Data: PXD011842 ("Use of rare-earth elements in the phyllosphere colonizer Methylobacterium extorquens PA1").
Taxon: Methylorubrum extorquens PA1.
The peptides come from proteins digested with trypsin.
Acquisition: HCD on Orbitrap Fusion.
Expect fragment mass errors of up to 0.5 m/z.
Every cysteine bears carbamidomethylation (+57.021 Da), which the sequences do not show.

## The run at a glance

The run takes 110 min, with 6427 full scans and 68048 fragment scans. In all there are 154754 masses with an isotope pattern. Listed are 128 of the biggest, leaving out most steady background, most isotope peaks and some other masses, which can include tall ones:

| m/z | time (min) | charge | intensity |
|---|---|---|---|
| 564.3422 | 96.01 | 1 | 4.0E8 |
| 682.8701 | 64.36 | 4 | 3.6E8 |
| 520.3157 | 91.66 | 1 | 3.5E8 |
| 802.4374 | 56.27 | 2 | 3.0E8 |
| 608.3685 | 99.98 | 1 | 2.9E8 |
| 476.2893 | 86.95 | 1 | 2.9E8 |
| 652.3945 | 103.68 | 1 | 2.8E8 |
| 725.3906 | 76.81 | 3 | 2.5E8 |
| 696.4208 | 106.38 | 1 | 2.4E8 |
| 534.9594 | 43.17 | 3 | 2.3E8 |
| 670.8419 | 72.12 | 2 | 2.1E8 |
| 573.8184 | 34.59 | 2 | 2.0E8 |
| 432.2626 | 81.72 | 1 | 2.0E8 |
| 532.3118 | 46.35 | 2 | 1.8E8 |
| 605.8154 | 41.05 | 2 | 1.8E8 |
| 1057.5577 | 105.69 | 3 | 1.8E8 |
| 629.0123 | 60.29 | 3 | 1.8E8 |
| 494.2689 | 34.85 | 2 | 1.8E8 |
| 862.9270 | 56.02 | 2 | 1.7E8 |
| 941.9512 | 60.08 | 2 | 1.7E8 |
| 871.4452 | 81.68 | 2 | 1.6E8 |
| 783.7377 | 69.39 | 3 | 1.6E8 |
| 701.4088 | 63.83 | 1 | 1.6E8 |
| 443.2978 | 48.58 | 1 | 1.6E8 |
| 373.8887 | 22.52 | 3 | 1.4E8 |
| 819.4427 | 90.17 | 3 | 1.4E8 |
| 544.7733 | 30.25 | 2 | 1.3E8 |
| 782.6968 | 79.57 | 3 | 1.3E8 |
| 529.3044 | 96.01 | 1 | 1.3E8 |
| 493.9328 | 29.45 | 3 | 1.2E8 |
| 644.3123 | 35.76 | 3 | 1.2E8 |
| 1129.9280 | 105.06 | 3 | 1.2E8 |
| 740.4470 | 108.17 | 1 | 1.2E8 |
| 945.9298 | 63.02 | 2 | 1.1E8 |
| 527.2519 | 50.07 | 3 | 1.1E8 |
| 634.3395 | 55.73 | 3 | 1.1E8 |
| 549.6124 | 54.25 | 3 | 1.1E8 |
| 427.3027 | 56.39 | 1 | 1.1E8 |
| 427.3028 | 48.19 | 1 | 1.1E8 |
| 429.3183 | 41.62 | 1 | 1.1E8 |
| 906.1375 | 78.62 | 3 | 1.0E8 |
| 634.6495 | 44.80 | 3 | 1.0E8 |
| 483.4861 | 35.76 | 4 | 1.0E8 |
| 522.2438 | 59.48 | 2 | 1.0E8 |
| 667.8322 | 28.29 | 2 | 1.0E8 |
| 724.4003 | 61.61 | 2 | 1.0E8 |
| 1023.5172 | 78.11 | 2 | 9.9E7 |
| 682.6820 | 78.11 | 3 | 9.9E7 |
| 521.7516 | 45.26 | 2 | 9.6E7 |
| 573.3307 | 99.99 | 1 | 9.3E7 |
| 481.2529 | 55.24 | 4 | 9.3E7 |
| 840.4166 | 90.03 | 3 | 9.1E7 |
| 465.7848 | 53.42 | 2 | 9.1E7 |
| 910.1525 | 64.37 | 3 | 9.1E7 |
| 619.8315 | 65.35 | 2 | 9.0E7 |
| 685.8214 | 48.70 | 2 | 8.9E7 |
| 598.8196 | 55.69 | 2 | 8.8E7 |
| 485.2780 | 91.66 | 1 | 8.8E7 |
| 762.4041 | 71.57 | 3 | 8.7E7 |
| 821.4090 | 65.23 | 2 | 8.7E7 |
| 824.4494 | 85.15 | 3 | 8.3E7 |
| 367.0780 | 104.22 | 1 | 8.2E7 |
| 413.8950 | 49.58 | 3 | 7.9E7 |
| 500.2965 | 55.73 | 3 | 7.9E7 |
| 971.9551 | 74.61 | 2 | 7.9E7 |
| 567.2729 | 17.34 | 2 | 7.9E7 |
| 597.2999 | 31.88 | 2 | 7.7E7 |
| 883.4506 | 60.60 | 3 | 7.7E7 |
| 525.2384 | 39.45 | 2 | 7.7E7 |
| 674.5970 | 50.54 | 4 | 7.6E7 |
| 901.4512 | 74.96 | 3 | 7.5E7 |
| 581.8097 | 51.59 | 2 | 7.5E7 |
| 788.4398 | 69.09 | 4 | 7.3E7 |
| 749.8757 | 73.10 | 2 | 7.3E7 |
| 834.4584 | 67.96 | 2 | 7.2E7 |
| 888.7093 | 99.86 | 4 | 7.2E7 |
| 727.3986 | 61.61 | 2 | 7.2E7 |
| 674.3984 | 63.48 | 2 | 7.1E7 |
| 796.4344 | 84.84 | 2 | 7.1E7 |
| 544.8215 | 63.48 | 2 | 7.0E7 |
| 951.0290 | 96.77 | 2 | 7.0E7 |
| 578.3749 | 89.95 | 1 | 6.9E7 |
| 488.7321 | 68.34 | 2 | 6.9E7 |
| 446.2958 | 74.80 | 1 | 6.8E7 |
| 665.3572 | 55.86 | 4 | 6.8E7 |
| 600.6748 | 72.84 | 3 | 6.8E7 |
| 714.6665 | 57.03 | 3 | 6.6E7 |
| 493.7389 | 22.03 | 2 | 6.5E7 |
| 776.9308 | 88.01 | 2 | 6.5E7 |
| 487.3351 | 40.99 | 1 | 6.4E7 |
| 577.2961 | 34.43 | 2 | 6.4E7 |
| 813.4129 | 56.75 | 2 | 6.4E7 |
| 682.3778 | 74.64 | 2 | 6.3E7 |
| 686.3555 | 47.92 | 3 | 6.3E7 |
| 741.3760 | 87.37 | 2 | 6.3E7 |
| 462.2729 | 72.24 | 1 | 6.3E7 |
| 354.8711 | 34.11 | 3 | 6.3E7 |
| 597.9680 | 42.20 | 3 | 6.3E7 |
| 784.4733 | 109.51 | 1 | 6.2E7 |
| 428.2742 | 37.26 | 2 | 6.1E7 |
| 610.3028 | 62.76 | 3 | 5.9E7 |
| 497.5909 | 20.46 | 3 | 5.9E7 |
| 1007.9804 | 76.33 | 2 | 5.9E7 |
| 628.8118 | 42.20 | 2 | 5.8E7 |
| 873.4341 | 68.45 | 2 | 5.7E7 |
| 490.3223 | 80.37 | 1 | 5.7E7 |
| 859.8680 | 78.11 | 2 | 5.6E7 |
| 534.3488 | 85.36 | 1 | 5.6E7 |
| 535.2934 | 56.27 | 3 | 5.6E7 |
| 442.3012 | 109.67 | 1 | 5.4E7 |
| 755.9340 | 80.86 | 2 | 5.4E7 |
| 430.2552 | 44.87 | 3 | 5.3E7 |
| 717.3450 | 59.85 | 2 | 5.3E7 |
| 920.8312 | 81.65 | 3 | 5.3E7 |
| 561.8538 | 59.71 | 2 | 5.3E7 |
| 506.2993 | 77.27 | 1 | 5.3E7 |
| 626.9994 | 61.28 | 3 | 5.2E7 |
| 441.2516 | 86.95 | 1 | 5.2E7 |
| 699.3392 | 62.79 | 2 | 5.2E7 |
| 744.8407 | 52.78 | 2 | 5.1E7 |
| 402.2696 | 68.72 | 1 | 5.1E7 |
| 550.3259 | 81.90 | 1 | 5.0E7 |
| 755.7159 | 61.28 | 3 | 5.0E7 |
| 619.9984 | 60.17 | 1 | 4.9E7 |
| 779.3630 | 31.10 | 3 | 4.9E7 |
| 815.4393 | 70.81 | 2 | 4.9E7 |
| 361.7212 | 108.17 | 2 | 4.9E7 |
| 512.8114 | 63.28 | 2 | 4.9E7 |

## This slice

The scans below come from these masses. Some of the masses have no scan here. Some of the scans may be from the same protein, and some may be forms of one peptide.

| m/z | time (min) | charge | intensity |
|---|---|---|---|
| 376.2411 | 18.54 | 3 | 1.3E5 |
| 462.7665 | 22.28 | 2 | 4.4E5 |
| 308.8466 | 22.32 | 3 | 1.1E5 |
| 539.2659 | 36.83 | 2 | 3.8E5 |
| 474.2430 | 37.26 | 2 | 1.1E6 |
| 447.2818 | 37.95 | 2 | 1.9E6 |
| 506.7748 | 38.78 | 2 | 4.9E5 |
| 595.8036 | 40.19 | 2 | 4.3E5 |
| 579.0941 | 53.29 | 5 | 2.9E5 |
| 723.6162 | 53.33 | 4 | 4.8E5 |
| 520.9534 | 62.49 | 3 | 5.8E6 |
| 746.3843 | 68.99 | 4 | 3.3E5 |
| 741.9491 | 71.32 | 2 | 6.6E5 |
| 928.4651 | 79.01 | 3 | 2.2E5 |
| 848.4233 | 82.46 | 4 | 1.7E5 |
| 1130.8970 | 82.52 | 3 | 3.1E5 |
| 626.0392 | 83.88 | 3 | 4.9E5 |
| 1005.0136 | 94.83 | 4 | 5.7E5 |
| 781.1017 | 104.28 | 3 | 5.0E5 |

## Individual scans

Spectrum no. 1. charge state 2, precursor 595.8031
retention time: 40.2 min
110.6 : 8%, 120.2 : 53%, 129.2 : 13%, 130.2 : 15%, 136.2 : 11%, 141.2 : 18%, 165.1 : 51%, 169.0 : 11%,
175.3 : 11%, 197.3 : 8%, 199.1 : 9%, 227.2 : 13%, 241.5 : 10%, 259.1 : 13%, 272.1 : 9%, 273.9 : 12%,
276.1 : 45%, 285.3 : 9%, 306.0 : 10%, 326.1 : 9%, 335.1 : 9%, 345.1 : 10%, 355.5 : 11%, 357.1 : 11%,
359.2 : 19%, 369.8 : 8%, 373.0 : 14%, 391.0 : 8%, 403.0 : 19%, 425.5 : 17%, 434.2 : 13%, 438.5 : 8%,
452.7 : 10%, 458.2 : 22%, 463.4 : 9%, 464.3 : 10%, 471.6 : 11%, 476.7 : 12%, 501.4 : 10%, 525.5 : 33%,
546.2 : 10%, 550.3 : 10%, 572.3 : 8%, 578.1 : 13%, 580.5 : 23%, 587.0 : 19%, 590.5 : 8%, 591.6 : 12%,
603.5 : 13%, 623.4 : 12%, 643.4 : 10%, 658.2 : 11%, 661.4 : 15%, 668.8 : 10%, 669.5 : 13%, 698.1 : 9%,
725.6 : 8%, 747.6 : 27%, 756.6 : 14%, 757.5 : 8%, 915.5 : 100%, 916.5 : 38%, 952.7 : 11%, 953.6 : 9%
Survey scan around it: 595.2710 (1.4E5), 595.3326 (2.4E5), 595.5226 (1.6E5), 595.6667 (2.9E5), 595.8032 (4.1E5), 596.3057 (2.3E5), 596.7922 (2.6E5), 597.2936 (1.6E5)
Top hit: FQPASGMVTPR
Probability: 0.99
Identified fragments:
175.3: y1
259.1: b2-NH3
272.1: y2
276.1: b2
345.1: a3
373.0: y3 or b3
458.2: y9 2+
587.0: precursor-H2O 2+
603.5: y5
643.4: y6-NH3
747.6: y7
915.5: y9
916.5: y9 isotope

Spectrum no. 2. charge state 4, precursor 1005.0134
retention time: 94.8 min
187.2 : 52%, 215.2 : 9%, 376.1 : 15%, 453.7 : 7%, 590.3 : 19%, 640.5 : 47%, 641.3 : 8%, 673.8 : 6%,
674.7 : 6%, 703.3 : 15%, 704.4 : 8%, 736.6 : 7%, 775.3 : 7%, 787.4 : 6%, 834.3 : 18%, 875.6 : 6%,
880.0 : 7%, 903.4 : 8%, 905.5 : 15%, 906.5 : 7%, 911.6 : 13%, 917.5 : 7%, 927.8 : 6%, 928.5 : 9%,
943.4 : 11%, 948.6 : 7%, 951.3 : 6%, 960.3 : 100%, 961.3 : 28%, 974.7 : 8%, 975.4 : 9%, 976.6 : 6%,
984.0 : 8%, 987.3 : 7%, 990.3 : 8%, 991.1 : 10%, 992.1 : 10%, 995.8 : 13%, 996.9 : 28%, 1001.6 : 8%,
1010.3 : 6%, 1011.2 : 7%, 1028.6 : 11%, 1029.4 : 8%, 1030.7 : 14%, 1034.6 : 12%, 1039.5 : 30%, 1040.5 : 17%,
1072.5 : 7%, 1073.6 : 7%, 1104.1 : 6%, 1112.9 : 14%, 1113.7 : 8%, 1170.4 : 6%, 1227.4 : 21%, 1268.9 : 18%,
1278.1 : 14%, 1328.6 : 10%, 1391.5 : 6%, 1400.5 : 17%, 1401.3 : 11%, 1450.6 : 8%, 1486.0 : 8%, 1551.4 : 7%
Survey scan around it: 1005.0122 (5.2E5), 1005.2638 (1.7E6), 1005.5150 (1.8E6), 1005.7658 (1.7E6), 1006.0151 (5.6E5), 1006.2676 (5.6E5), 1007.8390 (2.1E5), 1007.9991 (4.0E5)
Top hit: TIPYDTLIMAVGSTTNDFGTPGVAEHAIALDTKEQALR
Probability: 0.90
Identified fragments:
187.2: a2
215.2: b2
590.3: b5
911.6: y17 2+
917.5: b8
943.4: y8-NH3
960.3: y8
961.3: y8 isotope
1001.6: y19-H2O 2+
1010.3: y19 2+
1039.5: y20 2+
1112.9: y21 2+
1170.4: y22 2+
1227.4: y23 2+
1278.1: y24 2+
1328.6: y12
1400.5: y27 2+

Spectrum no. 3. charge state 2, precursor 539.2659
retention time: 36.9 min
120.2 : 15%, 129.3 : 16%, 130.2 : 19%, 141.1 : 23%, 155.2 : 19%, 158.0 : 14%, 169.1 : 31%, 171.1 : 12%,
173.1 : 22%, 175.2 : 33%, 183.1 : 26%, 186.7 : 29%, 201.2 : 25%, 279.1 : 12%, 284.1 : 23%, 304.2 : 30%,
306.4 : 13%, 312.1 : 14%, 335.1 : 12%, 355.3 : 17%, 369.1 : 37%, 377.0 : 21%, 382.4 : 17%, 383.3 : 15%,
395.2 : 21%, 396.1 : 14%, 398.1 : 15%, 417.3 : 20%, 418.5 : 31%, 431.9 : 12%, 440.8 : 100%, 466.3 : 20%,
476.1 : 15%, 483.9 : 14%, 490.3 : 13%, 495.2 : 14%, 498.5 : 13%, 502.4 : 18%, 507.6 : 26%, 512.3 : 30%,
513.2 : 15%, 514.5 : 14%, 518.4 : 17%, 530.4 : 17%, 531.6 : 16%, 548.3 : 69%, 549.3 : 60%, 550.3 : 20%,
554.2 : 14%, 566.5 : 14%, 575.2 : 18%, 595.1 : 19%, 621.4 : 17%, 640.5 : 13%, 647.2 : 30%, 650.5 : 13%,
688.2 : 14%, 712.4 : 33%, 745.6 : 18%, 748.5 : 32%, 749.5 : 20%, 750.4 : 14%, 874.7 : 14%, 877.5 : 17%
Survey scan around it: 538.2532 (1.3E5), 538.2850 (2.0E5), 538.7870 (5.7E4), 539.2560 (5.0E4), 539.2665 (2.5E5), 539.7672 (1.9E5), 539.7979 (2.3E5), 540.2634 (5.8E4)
Top hit: EAETVMLER
Probability: 0.99
Identified fragments:
173.1: a2
175.2: y1
183.1: b2-H2O
201.2: b2
304.2: y2
312.1: b3-H2O
417.3: y3
512.3: b5-H2O
548.3: y4
647.2: y5
748.5: y6
749.5: y6 isotope
877.5: y7

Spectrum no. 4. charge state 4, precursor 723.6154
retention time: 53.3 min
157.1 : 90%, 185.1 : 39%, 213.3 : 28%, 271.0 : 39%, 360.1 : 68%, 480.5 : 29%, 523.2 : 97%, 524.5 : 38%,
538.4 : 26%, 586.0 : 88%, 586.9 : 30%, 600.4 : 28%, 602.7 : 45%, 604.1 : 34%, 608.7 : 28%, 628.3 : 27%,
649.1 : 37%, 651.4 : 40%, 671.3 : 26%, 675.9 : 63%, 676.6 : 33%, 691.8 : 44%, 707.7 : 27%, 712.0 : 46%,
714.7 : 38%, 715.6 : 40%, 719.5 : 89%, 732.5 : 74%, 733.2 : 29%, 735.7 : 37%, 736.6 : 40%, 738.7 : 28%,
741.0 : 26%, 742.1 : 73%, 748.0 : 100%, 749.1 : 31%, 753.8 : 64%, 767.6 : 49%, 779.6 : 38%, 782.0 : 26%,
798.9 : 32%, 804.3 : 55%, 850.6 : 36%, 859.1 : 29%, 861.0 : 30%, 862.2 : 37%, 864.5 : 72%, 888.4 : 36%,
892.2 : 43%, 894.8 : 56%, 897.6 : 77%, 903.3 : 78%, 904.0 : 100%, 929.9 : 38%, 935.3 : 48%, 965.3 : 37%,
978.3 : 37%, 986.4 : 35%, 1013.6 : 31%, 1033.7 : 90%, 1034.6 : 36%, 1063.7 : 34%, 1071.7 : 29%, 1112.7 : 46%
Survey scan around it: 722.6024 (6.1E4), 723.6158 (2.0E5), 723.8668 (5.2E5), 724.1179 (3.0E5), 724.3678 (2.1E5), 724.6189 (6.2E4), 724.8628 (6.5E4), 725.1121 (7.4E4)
Top hit: ALGAARPLGLIHIDAHSDTDDTQYGGAR
Probability: 0.90
Identified fragments:
157.1: a2 or y1-H2O
185.1: b2
360.1: y4
523.2: y5
586.0: b12 2+
651.4: y6
675.9: b20 3+
735.7: b15 2+
738.7: y14-H2O 2+ or y14-NH3 2+
903.3: y26 3+
929.9: y17 2+
986.4: y18 2+
1033.7: b11
1034.6: b11 isotope
1071.7: y20 2+

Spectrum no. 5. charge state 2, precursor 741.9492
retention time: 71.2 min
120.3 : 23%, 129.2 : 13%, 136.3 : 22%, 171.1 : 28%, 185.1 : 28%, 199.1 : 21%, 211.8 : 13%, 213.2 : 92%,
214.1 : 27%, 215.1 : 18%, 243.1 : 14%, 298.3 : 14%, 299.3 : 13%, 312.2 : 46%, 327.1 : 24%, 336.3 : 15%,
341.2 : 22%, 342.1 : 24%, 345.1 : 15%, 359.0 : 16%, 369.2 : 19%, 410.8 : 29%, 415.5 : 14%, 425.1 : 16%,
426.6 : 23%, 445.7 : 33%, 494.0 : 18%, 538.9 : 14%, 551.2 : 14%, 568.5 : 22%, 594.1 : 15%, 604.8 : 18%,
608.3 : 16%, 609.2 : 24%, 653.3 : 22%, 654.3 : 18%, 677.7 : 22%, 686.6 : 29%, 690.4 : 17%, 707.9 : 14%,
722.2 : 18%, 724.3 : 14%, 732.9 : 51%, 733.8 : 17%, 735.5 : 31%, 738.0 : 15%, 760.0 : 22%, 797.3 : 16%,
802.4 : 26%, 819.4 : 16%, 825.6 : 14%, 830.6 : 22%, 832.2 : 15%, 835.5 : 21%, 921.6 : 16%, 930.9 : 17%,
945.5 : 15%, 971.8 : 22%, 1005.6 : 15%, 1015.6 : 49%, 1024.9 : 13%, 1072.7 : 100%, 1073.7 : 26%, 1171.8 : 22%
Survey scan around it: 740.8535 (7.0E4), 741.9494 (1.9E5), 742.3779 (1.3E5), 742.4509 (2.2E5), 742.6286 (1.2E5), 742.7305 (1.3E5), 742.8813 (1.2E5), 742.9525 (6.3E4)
Top hit: IVVVGGGAAGLELVTK
Probability: 0.90
Identified fragments:
213.2: b2
312.2: b3
653.3: b8
732.9: precursor-H2O 2+
830.6: y8
1005.6: b12-H2O
1015.6: y11
1072.7: y12
1073.7: y12 isotope
1171.8: y13

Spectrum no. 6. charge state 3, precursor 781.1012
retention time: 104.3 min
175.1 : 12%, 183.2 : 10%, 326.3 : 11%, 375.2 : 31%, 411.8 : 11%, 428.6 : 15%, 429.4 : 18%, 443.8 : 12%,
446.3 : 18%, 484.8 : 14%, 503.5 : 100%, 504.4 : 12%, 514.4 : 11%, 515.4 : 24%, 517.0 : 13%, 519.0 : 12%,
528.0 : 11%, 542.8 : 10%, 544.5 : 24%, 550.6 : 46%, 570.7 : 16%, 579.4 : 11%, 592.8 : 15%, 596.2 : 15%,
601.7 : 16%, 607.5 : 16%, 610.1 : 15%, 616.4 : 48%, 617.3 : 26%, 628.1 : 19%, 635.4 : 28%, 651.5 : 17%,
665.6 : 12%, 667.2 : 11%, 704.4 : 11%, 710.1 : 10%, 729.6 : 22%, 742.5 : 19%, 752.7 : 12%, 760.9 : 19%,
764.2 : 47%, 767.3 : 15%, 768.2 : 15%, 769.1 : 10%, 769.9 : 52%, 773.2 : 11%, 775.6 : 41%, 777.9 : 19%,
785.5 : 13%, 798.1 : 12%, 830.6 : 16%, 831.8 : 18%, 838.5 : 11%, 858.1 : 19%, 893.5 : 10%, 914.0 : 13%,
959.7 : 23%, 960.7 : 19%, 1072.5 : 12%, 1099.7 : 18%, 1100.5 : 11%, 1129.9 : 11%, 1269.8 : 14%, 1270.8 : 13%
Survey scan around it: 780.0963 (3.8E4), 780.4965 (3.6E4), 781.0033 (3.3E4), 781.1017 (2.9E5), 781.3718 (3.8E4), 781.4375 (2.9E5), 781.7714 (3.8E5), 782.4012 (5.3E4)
Top hit: RLPFAEAADGALGIETLLGASLR
Probability: 0.99
Identified fragments:
175.1: y1
375.2: y3
446.3: y4
503.5: y5
504.4: y5 isotope
514.4: b4
550.6: b11 2+
616.4: y6
635.4: b13 2+
729.6: y7
785.5: b7
798.1: b16-H2O 2+
830.6: y8
838.5: b8-H2O
959.7: y9
1099.7: b11
1100.5: b11 isotope
1129.9: y11
1269.8: b13
1270.8: b13 isotope

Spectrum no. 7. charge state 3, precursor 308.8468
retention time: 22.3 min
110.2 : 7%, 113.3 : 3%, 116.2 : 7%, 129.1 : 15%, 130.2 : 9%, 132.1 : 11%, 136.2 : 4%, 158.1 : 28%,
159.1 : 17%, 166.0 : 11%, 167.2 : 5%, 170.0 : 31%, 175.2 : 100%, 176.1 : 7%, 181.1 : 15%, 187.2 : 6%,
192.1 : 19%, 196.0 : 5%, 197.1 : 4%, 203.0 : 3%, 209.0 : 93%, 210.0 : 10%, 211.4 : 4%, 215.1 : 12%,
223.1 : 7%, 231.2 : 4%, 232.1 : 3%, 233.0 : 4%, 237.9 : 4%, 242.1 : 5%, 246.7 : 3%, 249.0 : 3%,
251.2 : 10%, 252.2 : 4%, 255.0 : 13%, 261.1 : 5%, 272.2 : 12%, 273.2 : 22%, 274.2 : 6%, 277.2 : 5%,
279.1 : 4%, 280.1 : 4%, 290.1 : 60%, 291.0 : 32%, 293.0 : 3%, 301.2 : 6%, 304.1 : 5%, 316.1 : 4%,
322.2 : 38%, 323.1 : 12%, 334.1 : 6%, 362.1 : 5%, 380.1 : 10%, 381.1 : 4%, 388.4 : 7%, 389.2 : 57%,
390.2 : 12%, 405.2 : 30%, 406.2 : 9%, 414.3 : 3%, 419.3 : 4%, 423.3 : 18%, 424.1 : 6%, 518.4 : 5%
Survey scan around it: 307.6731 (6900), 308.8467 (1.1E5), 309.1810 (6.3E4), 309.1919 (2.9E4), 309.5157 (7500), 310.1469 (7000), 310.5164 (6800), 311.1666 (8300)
Top hit: AHITLVDR
Probability: 0.99
Identified fragments:
158.1: y1-NH3
175.2: y1
181.1: a2
209.0: b2
290.1: y2
322.2: b3
389.2: y3
390.2: y3 isotope
405.2: b4-H2O
406.2: b4-H2O isotope
423.3: b4
424.1: b4 isotope

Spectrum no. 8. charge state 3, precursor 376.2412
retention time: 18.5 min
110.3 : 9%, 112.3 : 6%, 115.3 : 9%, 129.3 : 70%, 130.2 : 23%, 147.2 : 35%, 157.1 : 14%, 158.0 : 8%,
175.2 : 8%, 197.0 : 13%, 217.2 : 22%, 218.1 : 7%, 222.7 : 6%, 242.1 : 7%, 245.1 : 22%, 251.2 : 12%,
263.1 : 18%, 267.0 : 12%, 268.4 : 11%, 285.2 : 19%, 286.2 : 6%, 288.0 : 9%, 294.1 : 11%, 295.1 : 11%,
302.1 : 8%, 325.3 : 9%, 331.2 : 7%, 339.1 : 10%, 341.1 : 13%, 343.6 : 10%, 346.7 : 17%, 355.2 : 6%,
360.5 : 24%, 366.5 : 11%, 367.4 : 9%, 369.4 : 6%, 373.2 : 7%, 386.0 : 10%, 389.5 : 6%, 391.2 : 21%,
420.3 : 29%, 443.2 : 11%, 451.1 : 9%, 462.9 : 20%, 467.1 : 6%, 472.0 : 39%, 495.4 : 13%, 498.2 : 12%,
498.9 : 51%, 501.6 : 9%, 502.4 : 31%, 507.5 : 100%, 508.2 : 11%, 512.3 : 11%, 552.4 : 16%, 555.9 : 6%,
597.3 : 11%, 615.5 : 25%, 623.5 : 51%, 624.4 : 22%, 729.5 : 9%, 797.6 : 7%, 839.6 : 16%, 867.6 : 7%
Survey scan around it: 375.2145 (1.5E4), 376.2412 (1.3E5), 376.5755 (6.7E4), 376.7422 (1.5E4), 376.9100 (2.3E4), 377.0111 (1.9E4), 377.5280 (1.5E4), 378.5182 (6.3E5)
Top hit: LAGRPLKPFK
Probability: 0.99
Identified fragments:
129.3: y1-H2O
147.2: y1
242.1: b3
294.1: y2
373.2: y3-H2O
391.2: y3
443.2: y7 2+
472.0: y8 2+
495.4: b5
502.4: y4-NH3
507.5: y9 2+
729.5: y6

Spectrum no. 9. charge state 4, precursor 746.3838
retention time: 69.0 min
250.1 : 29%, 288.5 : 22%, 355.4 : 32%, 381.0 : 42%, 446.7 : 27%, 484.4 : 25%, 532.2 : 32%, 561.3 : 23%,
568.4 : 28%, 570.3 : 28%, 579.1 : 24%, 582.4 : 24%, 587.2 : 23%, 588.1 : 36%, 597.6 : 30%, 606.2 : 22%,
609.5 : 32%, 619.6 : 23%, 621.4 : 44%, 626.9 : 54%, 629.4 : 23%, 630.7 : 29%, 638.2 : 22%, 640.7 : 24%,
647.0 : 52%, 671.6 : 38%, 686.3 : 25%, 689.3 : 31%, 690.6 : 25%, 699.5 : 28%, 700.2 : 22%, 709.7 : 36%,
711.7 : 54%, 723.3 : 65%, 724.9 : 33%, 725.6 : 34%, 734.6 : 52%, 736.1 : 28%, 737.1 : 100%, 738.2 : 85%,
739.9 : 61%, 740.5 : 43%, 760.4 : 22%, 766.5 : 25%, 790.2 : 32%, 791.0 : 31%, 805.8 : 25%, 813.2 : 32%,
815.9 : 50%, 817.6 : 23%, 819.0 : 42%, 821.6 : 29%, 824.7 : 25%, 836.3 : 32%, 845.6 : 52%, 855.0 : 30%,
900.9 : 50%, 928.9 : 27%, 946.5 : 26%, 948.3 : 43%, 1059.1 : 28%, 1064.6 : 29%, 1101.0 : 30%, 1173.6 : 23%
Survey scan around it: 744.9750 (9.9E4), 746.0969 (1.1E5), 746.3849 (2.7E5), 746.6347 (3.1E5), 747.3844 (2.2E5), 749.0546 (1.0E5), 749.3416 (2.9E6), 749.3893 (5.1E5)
Top hit: AKEAGLPVTCGVSVNNLVLNEGDIGHYR
Probability: 0.90
Identified fragments:
532.2: y4
570.3: b6
739.9: y20 3+
760.4: y6
766.5: b8
817.6: y7
900.9: y16 2+
946.5: y8
1173.6: y10

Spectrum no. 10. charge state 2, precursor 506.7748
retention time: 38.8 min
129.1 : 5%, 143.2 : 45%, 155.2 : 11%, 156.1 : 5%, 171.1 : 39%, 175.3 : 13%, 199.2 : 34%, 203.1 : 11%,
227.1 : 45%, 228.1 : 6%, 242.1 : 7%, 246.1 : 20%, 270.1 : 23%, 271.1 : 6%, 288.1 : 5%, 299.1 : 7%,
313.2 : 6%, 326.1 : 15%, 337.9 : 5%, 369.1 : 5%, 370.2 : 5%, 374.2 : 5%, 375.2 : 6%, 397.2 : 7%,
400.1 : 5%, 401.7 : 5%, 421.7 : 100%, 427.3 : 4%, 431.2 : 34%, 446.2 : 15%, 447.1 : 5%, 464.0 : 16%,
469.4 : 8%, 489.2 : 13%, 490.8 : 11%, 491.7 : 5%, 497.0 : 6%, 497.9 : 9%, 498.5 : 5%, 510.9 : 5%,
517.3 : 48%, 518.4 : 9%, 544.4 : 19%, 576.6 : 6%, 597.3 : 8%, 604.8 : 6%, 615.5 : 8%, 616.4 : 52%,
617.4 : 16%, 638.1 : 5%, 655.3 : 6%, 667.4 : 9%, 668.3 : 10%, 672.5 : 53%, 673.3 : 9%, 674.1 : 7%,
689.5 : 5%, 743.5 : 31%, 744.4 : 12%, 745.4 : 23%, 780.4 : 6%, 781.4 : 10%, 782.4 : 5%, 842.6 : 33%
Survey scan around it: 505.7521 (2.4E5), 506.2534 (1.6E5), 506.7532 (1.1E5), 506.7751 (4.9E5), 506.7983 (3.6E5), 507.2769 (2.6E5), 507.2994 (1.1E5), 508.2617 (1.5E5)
Top hit: GLPEVAAEAR
Probability: 0.99
Identified fragments:
143.2: a2
171.1: b2
175.3: y1
246.1: y2
369.1: a4
375.2: y3
397.2: b4
421.7: y8 2+
446.2: y4
447.1: y4 isotope
497.9: precursor-H2O 2+
517.3: y5
518.4: y5 isotope
616.4: y6
617.4: y6 isotope
745.4: y7
842.6: y8

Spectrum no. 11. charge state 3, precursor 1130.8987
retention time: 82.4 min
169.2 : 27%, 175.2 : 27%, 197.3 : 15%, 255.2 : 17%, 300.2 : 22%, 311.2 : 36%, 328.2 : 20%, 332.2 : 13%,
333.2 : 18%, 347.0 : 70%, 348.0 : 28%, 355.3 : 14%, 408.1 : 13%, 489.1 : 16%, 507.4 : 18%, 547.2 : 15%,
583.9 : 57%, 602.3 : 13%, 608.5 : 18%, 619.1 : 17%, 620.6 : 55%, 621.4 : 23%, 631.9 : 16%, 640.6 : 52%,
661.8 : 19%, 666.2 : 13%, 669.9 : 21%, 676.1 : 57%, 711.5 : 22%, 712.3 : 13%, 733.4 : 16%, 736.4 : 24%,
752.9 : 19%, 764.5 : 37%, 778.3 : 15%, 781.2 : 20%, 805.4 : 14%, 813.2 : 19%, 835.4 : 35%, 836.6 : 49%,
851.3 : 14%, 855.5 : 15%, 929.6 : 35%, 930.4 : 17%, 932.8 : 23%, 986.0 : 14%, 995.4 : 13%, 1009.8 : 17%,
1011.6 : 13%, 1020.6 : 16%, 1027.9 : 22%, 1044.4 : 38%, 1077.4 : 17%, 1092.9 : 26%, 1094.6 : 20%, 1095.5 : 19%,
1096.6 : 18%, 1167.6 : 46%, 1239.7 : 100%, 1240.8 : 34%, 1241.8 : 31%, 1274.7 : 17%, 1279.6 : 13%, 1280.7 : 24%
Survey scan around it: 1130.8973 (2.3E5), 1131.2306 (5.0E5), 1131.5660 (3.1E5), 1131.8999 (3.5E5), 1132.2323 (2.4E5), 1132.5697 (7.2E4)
Top hit: ALNHATGVAPYALAACADLGDVPVNPVDAAETAR
Probability: 0.99
Identified fragments:
175.2: y1
333.2: b7 2+
347.0: y3
507.4: b5
547.2: y5
583.9: b12 2+
608.5: b6
620.6: y12 2+
640.6: b13 2+
669.9: y13 2+
676.1: b14 2+
711.5: b15 2+
733.4: y7
736.4: a8
764.5: b8
835.4: b9
929.6: y9
930.4: y9 isotope
1239.7: y12
1240.8: y12 isotope
1279.6: b13

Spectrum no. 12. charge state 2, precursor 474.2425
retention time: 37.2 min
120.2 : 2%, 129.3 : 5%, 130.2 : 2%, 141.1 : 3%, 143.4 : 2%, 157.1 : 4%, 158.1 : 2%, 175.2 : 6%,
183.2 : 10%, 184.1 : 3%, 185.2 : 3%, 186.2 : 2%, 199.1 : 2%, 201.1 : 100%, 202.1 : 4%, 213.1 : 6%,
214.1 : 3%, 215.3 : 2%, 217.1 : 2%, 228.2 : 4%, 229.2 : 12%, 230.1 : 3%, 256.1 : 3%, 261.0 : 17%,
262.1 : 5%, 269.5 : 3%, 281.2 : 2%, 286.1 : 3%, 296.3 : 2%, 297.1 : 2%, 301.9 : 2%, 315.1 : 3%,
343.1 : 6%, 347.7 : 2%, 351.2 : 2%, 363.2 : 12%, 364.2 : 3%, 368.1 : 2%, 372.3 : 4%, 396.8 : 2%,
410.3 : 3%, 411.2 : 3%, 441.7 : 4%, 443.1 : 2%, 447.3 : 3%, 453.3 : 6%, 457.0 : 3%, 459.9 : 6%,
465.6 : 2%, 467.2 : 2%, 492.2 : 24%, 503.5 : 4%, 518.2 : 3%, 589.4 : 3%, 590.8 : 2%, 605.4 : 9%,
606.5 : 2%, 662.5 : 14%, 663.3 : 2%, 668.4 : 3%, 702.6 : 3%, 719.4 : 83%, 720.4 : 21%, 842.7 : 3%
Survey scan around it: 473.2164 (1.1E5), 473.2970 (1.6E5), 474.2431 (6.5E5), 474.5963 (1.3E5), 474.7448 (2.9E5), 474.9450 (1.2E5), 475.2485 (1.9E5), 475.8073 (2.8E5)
Top hit: DLGGLESTR
Probability: 0.99
Identified fragments:
157.1: y1-H2O
175.2: y1
201.1: a2
229.2: b2
286.1: b3
343.1: b4
363.2: y3
364.2: y3 isotope
492.2: y4
605.4: y5
606.5: y5 isotope
662.5: y6
663.3: y6 isotope
719.4: y7
720.4: y7 isotope

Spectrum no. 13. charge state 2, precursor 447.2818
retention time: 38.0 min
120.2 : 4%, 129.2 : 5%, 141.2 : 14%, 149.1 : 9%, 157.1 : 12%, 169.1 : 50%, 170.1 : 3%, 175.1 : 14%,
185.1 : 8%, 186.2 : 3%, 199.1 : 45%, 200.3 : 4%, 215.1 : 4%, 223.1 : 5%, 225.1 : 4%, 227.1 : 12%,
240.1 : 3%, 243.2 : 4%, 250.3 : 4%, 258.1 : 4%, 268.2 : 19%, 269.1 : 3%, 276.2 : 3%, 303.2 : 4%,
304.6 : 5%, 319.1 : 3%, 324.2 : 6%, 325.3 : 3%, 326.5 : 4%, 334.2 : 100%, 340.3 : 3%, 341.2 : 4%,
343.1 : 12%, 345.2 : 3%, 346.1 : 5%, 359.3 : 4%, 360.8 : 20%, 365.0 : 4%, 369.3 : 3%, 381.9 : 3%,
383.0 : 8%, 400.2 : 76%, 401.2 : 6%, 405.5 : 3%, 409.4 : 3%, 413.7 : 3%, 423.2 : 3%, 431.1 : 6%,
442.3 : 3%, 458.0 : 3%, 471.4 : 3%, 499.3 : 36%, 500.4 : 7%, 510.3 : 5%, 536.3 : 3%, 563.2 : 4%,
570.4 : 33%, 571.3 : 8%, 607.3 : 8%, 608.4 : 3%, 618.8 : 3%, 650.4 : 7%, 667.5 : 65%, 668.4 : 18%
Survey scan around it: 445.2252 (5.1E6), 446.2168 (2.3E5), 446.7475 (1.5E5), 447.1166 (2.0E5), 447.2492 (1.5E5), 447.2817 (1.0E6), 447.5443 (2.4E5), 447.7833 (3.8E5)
Top hit: ILPAVPQR
Probability: 0.99
Identified fragments:
157.1: y1-H2O
175.1: y1
199.1: a2
227.1: b2
303.2: y2
324.2: b3
334.2: y6 2+
400.2: y3
401.2: y3 isotope
499.3: y4
500.4: y4 isotope
570.4: y5
571.3: y5 isotope
650.4: y6-NH3
667.5: y6
668.4: y6 isotope

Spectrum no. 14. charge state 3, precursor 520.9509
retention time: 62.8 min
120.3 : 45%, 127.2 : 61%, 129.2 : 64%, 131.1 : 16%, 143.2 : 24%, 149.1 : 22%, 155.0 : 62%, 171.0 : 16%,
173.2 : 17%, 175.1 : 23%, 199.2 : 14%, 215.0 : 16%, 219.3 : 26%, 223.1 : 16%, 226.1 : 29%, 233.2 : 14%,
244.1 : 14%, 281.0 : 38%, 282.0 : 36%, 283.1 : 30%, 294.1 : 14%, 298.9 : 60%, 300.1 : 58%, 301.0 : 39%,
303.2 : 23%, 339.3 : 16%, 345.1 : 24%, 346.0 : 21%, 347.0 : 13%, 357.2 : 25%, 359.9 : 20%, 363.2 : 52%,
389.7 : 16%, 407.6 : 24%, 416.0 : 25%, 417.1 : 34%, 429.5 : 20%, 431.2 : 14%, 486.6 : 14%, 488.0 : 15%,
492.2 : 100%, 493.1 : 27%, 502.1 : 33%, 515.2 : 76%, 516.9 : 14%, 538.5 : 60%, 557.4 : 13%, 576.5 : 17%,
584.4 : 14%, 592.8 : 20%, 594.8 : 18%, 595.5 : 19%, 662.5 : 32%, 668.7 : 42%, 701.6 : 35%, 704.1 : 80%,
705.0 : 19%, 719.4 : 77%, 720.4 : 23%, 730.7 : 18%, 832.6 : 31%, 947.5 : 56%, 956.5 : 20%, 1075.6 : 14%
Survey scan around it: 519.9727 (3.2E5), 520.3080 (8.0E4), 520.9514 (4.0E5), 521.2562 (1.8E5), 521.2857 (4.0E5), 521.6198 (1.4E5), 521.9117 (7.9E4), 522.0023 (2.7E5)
Compared with scan 12, the neutral mass is about 613.36 Da heavier. Recurring here: that scan's y1, y3, y4, y6 and y7. Moved by the same mass: scan 12's b4 to 956.5 (b10 here).
Top hit: GPAFLKDLGGLESTR
Probability: 0.99
Identified fragments:
120.3: imm F
127.2: a2
155.0: b2
175.1: y1
226.1: b3
303.2: y5 2+
345.1: y3-H2O or a4
363.2: y3
417.1: y8 2+
492.2: y4
493.1: y4 isotope
502.1: y14 3+
515.2: precursor-H2O 3+
538.5: y10 2+
594.8: y11 2+
662.5: y6
668.7: y12 2+
704.1: y13 2+
719.4: y7
720.4: y7 isotope
832.6: y8
947.5: y9
956.5: b10
1075.6: y10

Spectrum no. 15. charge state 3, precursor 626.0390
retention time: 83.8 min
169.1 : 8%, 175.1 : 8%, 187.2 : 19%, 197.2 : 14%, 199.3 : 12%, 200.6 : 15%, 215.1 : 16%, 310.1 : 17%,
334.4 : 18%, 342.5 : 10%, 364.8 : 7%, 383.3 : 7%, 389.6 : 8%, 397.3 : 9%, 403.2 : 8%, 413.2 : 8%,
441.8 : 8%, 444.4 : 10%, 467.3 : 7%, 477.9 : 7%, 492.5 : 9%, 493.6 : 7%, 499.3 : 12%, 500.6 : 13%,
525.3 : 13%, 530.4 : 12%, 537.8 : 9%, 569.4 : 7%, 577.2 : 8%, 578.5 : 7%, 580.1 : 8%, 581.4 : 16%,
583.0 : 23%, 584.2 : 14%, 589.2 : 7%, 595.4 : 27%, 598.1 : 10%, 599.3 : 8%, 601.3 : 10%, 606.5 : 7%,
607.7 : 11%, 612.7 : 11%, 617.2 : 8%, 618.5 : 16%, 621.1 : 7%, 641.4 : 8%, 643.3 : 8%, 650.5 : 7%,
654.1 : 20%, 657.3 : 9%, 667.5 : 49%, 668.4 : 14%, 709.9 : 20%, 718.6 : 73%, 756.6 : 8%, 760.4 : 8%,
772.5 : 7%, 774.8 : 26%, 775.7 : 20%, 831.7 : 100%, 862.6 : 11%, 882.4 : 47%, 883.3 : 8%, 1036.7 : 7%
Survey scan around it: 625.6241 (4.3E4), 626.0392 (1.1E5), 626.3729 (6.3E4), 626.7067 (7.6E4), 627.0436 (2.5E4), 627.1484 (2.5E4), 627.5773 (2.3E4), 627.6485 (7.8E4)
Against scan 13, this peptide measures about 982.55 Da heavier. Shared peaks include scan 13's y1, y4, y6 and y6 2+.
Top hit: ITLIEAADRILPAVPQR
Probability: 0.99
Identified fragments:
175.1: y1
187.2: a2
197.2: b2-H2O
215.1: b2
310.1: b3-H2O
334.4: y6 2+
492.5: b9 2+
499.3: y4
525.3: y9 2+
583.0: y10 2+
618.5: y11 2+
641.4: b6
650.5: y6-NH3
654.1: y12 2+ or b12 2+
667.5: y6
668.4: y6 isotope
718.6: y13 2+
831.7: y15 2+
882.4: y16 2+

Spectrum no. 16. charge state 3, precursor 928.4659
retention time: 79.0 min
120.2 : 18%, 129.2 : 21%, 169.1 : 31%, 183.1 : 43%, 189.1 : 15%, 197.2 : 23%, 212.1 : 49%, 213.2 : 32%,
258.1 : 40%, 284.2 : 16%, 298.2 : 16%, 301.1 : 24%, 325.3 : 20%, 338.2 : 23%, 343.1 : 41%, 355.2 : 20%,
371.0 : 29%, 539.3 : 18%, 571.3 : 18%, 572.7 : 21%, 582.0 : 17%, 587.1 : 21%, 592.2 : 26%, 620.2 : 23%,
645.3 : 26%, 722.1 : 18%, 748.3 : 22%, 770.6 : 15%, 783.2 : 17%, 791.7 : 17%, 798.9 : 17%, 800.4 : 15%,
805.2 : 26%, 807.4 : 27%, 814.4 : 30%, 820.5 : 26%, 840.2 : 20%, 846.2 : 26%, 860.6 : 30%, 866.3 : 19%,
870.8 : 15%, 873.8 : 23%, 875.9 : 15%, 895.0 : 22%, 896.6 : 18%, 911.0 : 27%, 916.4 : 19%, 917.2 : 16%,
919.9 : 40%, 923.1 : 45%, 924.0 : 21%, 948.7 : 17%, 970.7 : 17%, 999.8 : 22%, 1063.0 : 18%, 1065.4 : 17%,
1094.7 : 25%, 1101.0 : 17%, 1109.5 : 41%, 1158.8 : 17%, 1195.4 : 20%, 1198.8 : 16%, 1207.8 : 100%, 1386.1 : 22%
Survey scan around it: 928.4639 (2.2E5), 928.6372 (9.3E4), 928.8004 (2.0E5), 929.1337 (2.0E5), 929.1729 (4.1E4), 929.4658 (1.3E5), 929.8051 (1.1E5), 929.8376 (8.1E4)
Top hit: EAGLPVTCGVSVNNLVLNEGDIGHYR
Probability: 0.90
Identified fragments:
183.1: b2-H2O
258.1: b3
338.2: y2
371.0: b4
645.3: y5
800.4: y7-NH3 or a8
805.2: y22 3+
807.4: y14 2+
919.9: b18 2+
1109.5: y20 2+
1158.8: y21 2+

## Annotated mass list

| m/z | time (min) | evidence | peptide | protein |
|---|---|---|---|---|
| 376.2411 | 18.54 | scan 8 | LAGRPLKPFK | FAD-dependent oxidoreductase (A0A1S1P5P6) |
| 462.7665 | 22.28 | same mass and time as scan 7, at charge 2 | AHITLVDR | FAD-dependent oxidoreductase (A0A1S1P5P6) |
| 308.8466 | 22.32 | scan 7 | AHITLVDR | FAD-dependent oxidoreductase (A0A1S1P5P6) |
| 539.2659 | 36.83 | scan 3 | EAETVMLER | Dihydroorotase (A0A1S1P0F7) |
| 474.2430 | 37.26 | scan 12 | DLGGLESTR | FAD-dependent oxidoreductase (A0A1S1P5P6) |
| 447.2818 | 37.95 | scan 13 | ILPAVPQR | FAD-dependent oxidoreductase (A0A1S1P5P6) |
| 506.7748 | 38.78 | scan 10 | GLPEVAAEAR | speB |
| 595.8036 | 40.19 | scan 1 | FQPASGMVTPR | a variant or close relative of speB |
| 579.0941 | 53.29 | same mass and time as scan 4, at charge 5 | ALGAARPLGLIHIDAHSDTDDTQYGGAR | speB |
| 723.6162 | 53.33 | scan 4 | ALGAARPLGLIHIDAHSDTDDTQYGGAR | speB |
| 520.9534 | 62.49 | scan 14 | GPAFLKDLGGLESTR | FAD-dependent oxidoreductase (A0A1S1P5P6) |
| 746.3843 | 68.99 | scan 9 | AKEAGLPVTCGVSVNNLVLNEGDIGHYR | Dihydroorotase (A0A1S1P0F7) |
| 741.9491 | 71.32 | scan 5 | IVVVGGGAAGLELVTK | FAD-dependent oxidoreductase (A0A1S1P5P6) |
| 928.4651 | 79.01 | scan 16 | EAGLPVTCGVSVNNLVLNEGDIGHYR | Dihydroorotase (A0A1S1P0F7) |
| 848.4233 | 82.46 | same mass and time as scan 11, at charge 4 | ALNHATGVAPYALAACADLGDVPVNPVDAAETAR | speB |
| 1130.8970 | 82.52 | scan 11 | ALNHATGVAPYALAACADLGDVPVNPVDAAETAR | speB |
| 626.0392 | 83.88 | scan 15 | ITLIEAADRILPAVPQR | FAD-dependent oxidoreductase (A0A1S1P5P6) |
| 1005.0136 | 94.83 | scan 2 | TIPYDTLIMAVGSTTNDFGTPGVAEHAIALDTKEQALR | FAD-dependent oxidoreductase (A0A1S1P5P6) |
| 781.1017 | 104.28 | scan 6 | RLPFAEAADGALGIETLLGASLR | Dihydroorotase (A0A1S1P0F7) |

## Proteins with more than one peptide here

- Scans 1, 4, 10 and 11: 4 peptides of Agmatinase (speB, A0AAX3WCE2, Methylorubrum extorquens) or of its close relatives.
- Scans 2, 5, 7, 8, 12, 13, 14 and 15: 8 peptides of FAD-dependent oxidoreductase (BK022_00440, A0A1S1P5P6, Methylorubrum extorquens). These scans cover residues 13-28, 39-46, 117-154, 219-235, 286-300 and 358-367 of its 443 residues.
- Scans 3, 6, 9 and 16: 4 peptides of Dihydroorotase (BK022_24310, A0A1S1P0F7, Methylorubrum extorquens). These scans cover residues 212-220, 249-276 and 319-341 of its 434 residues.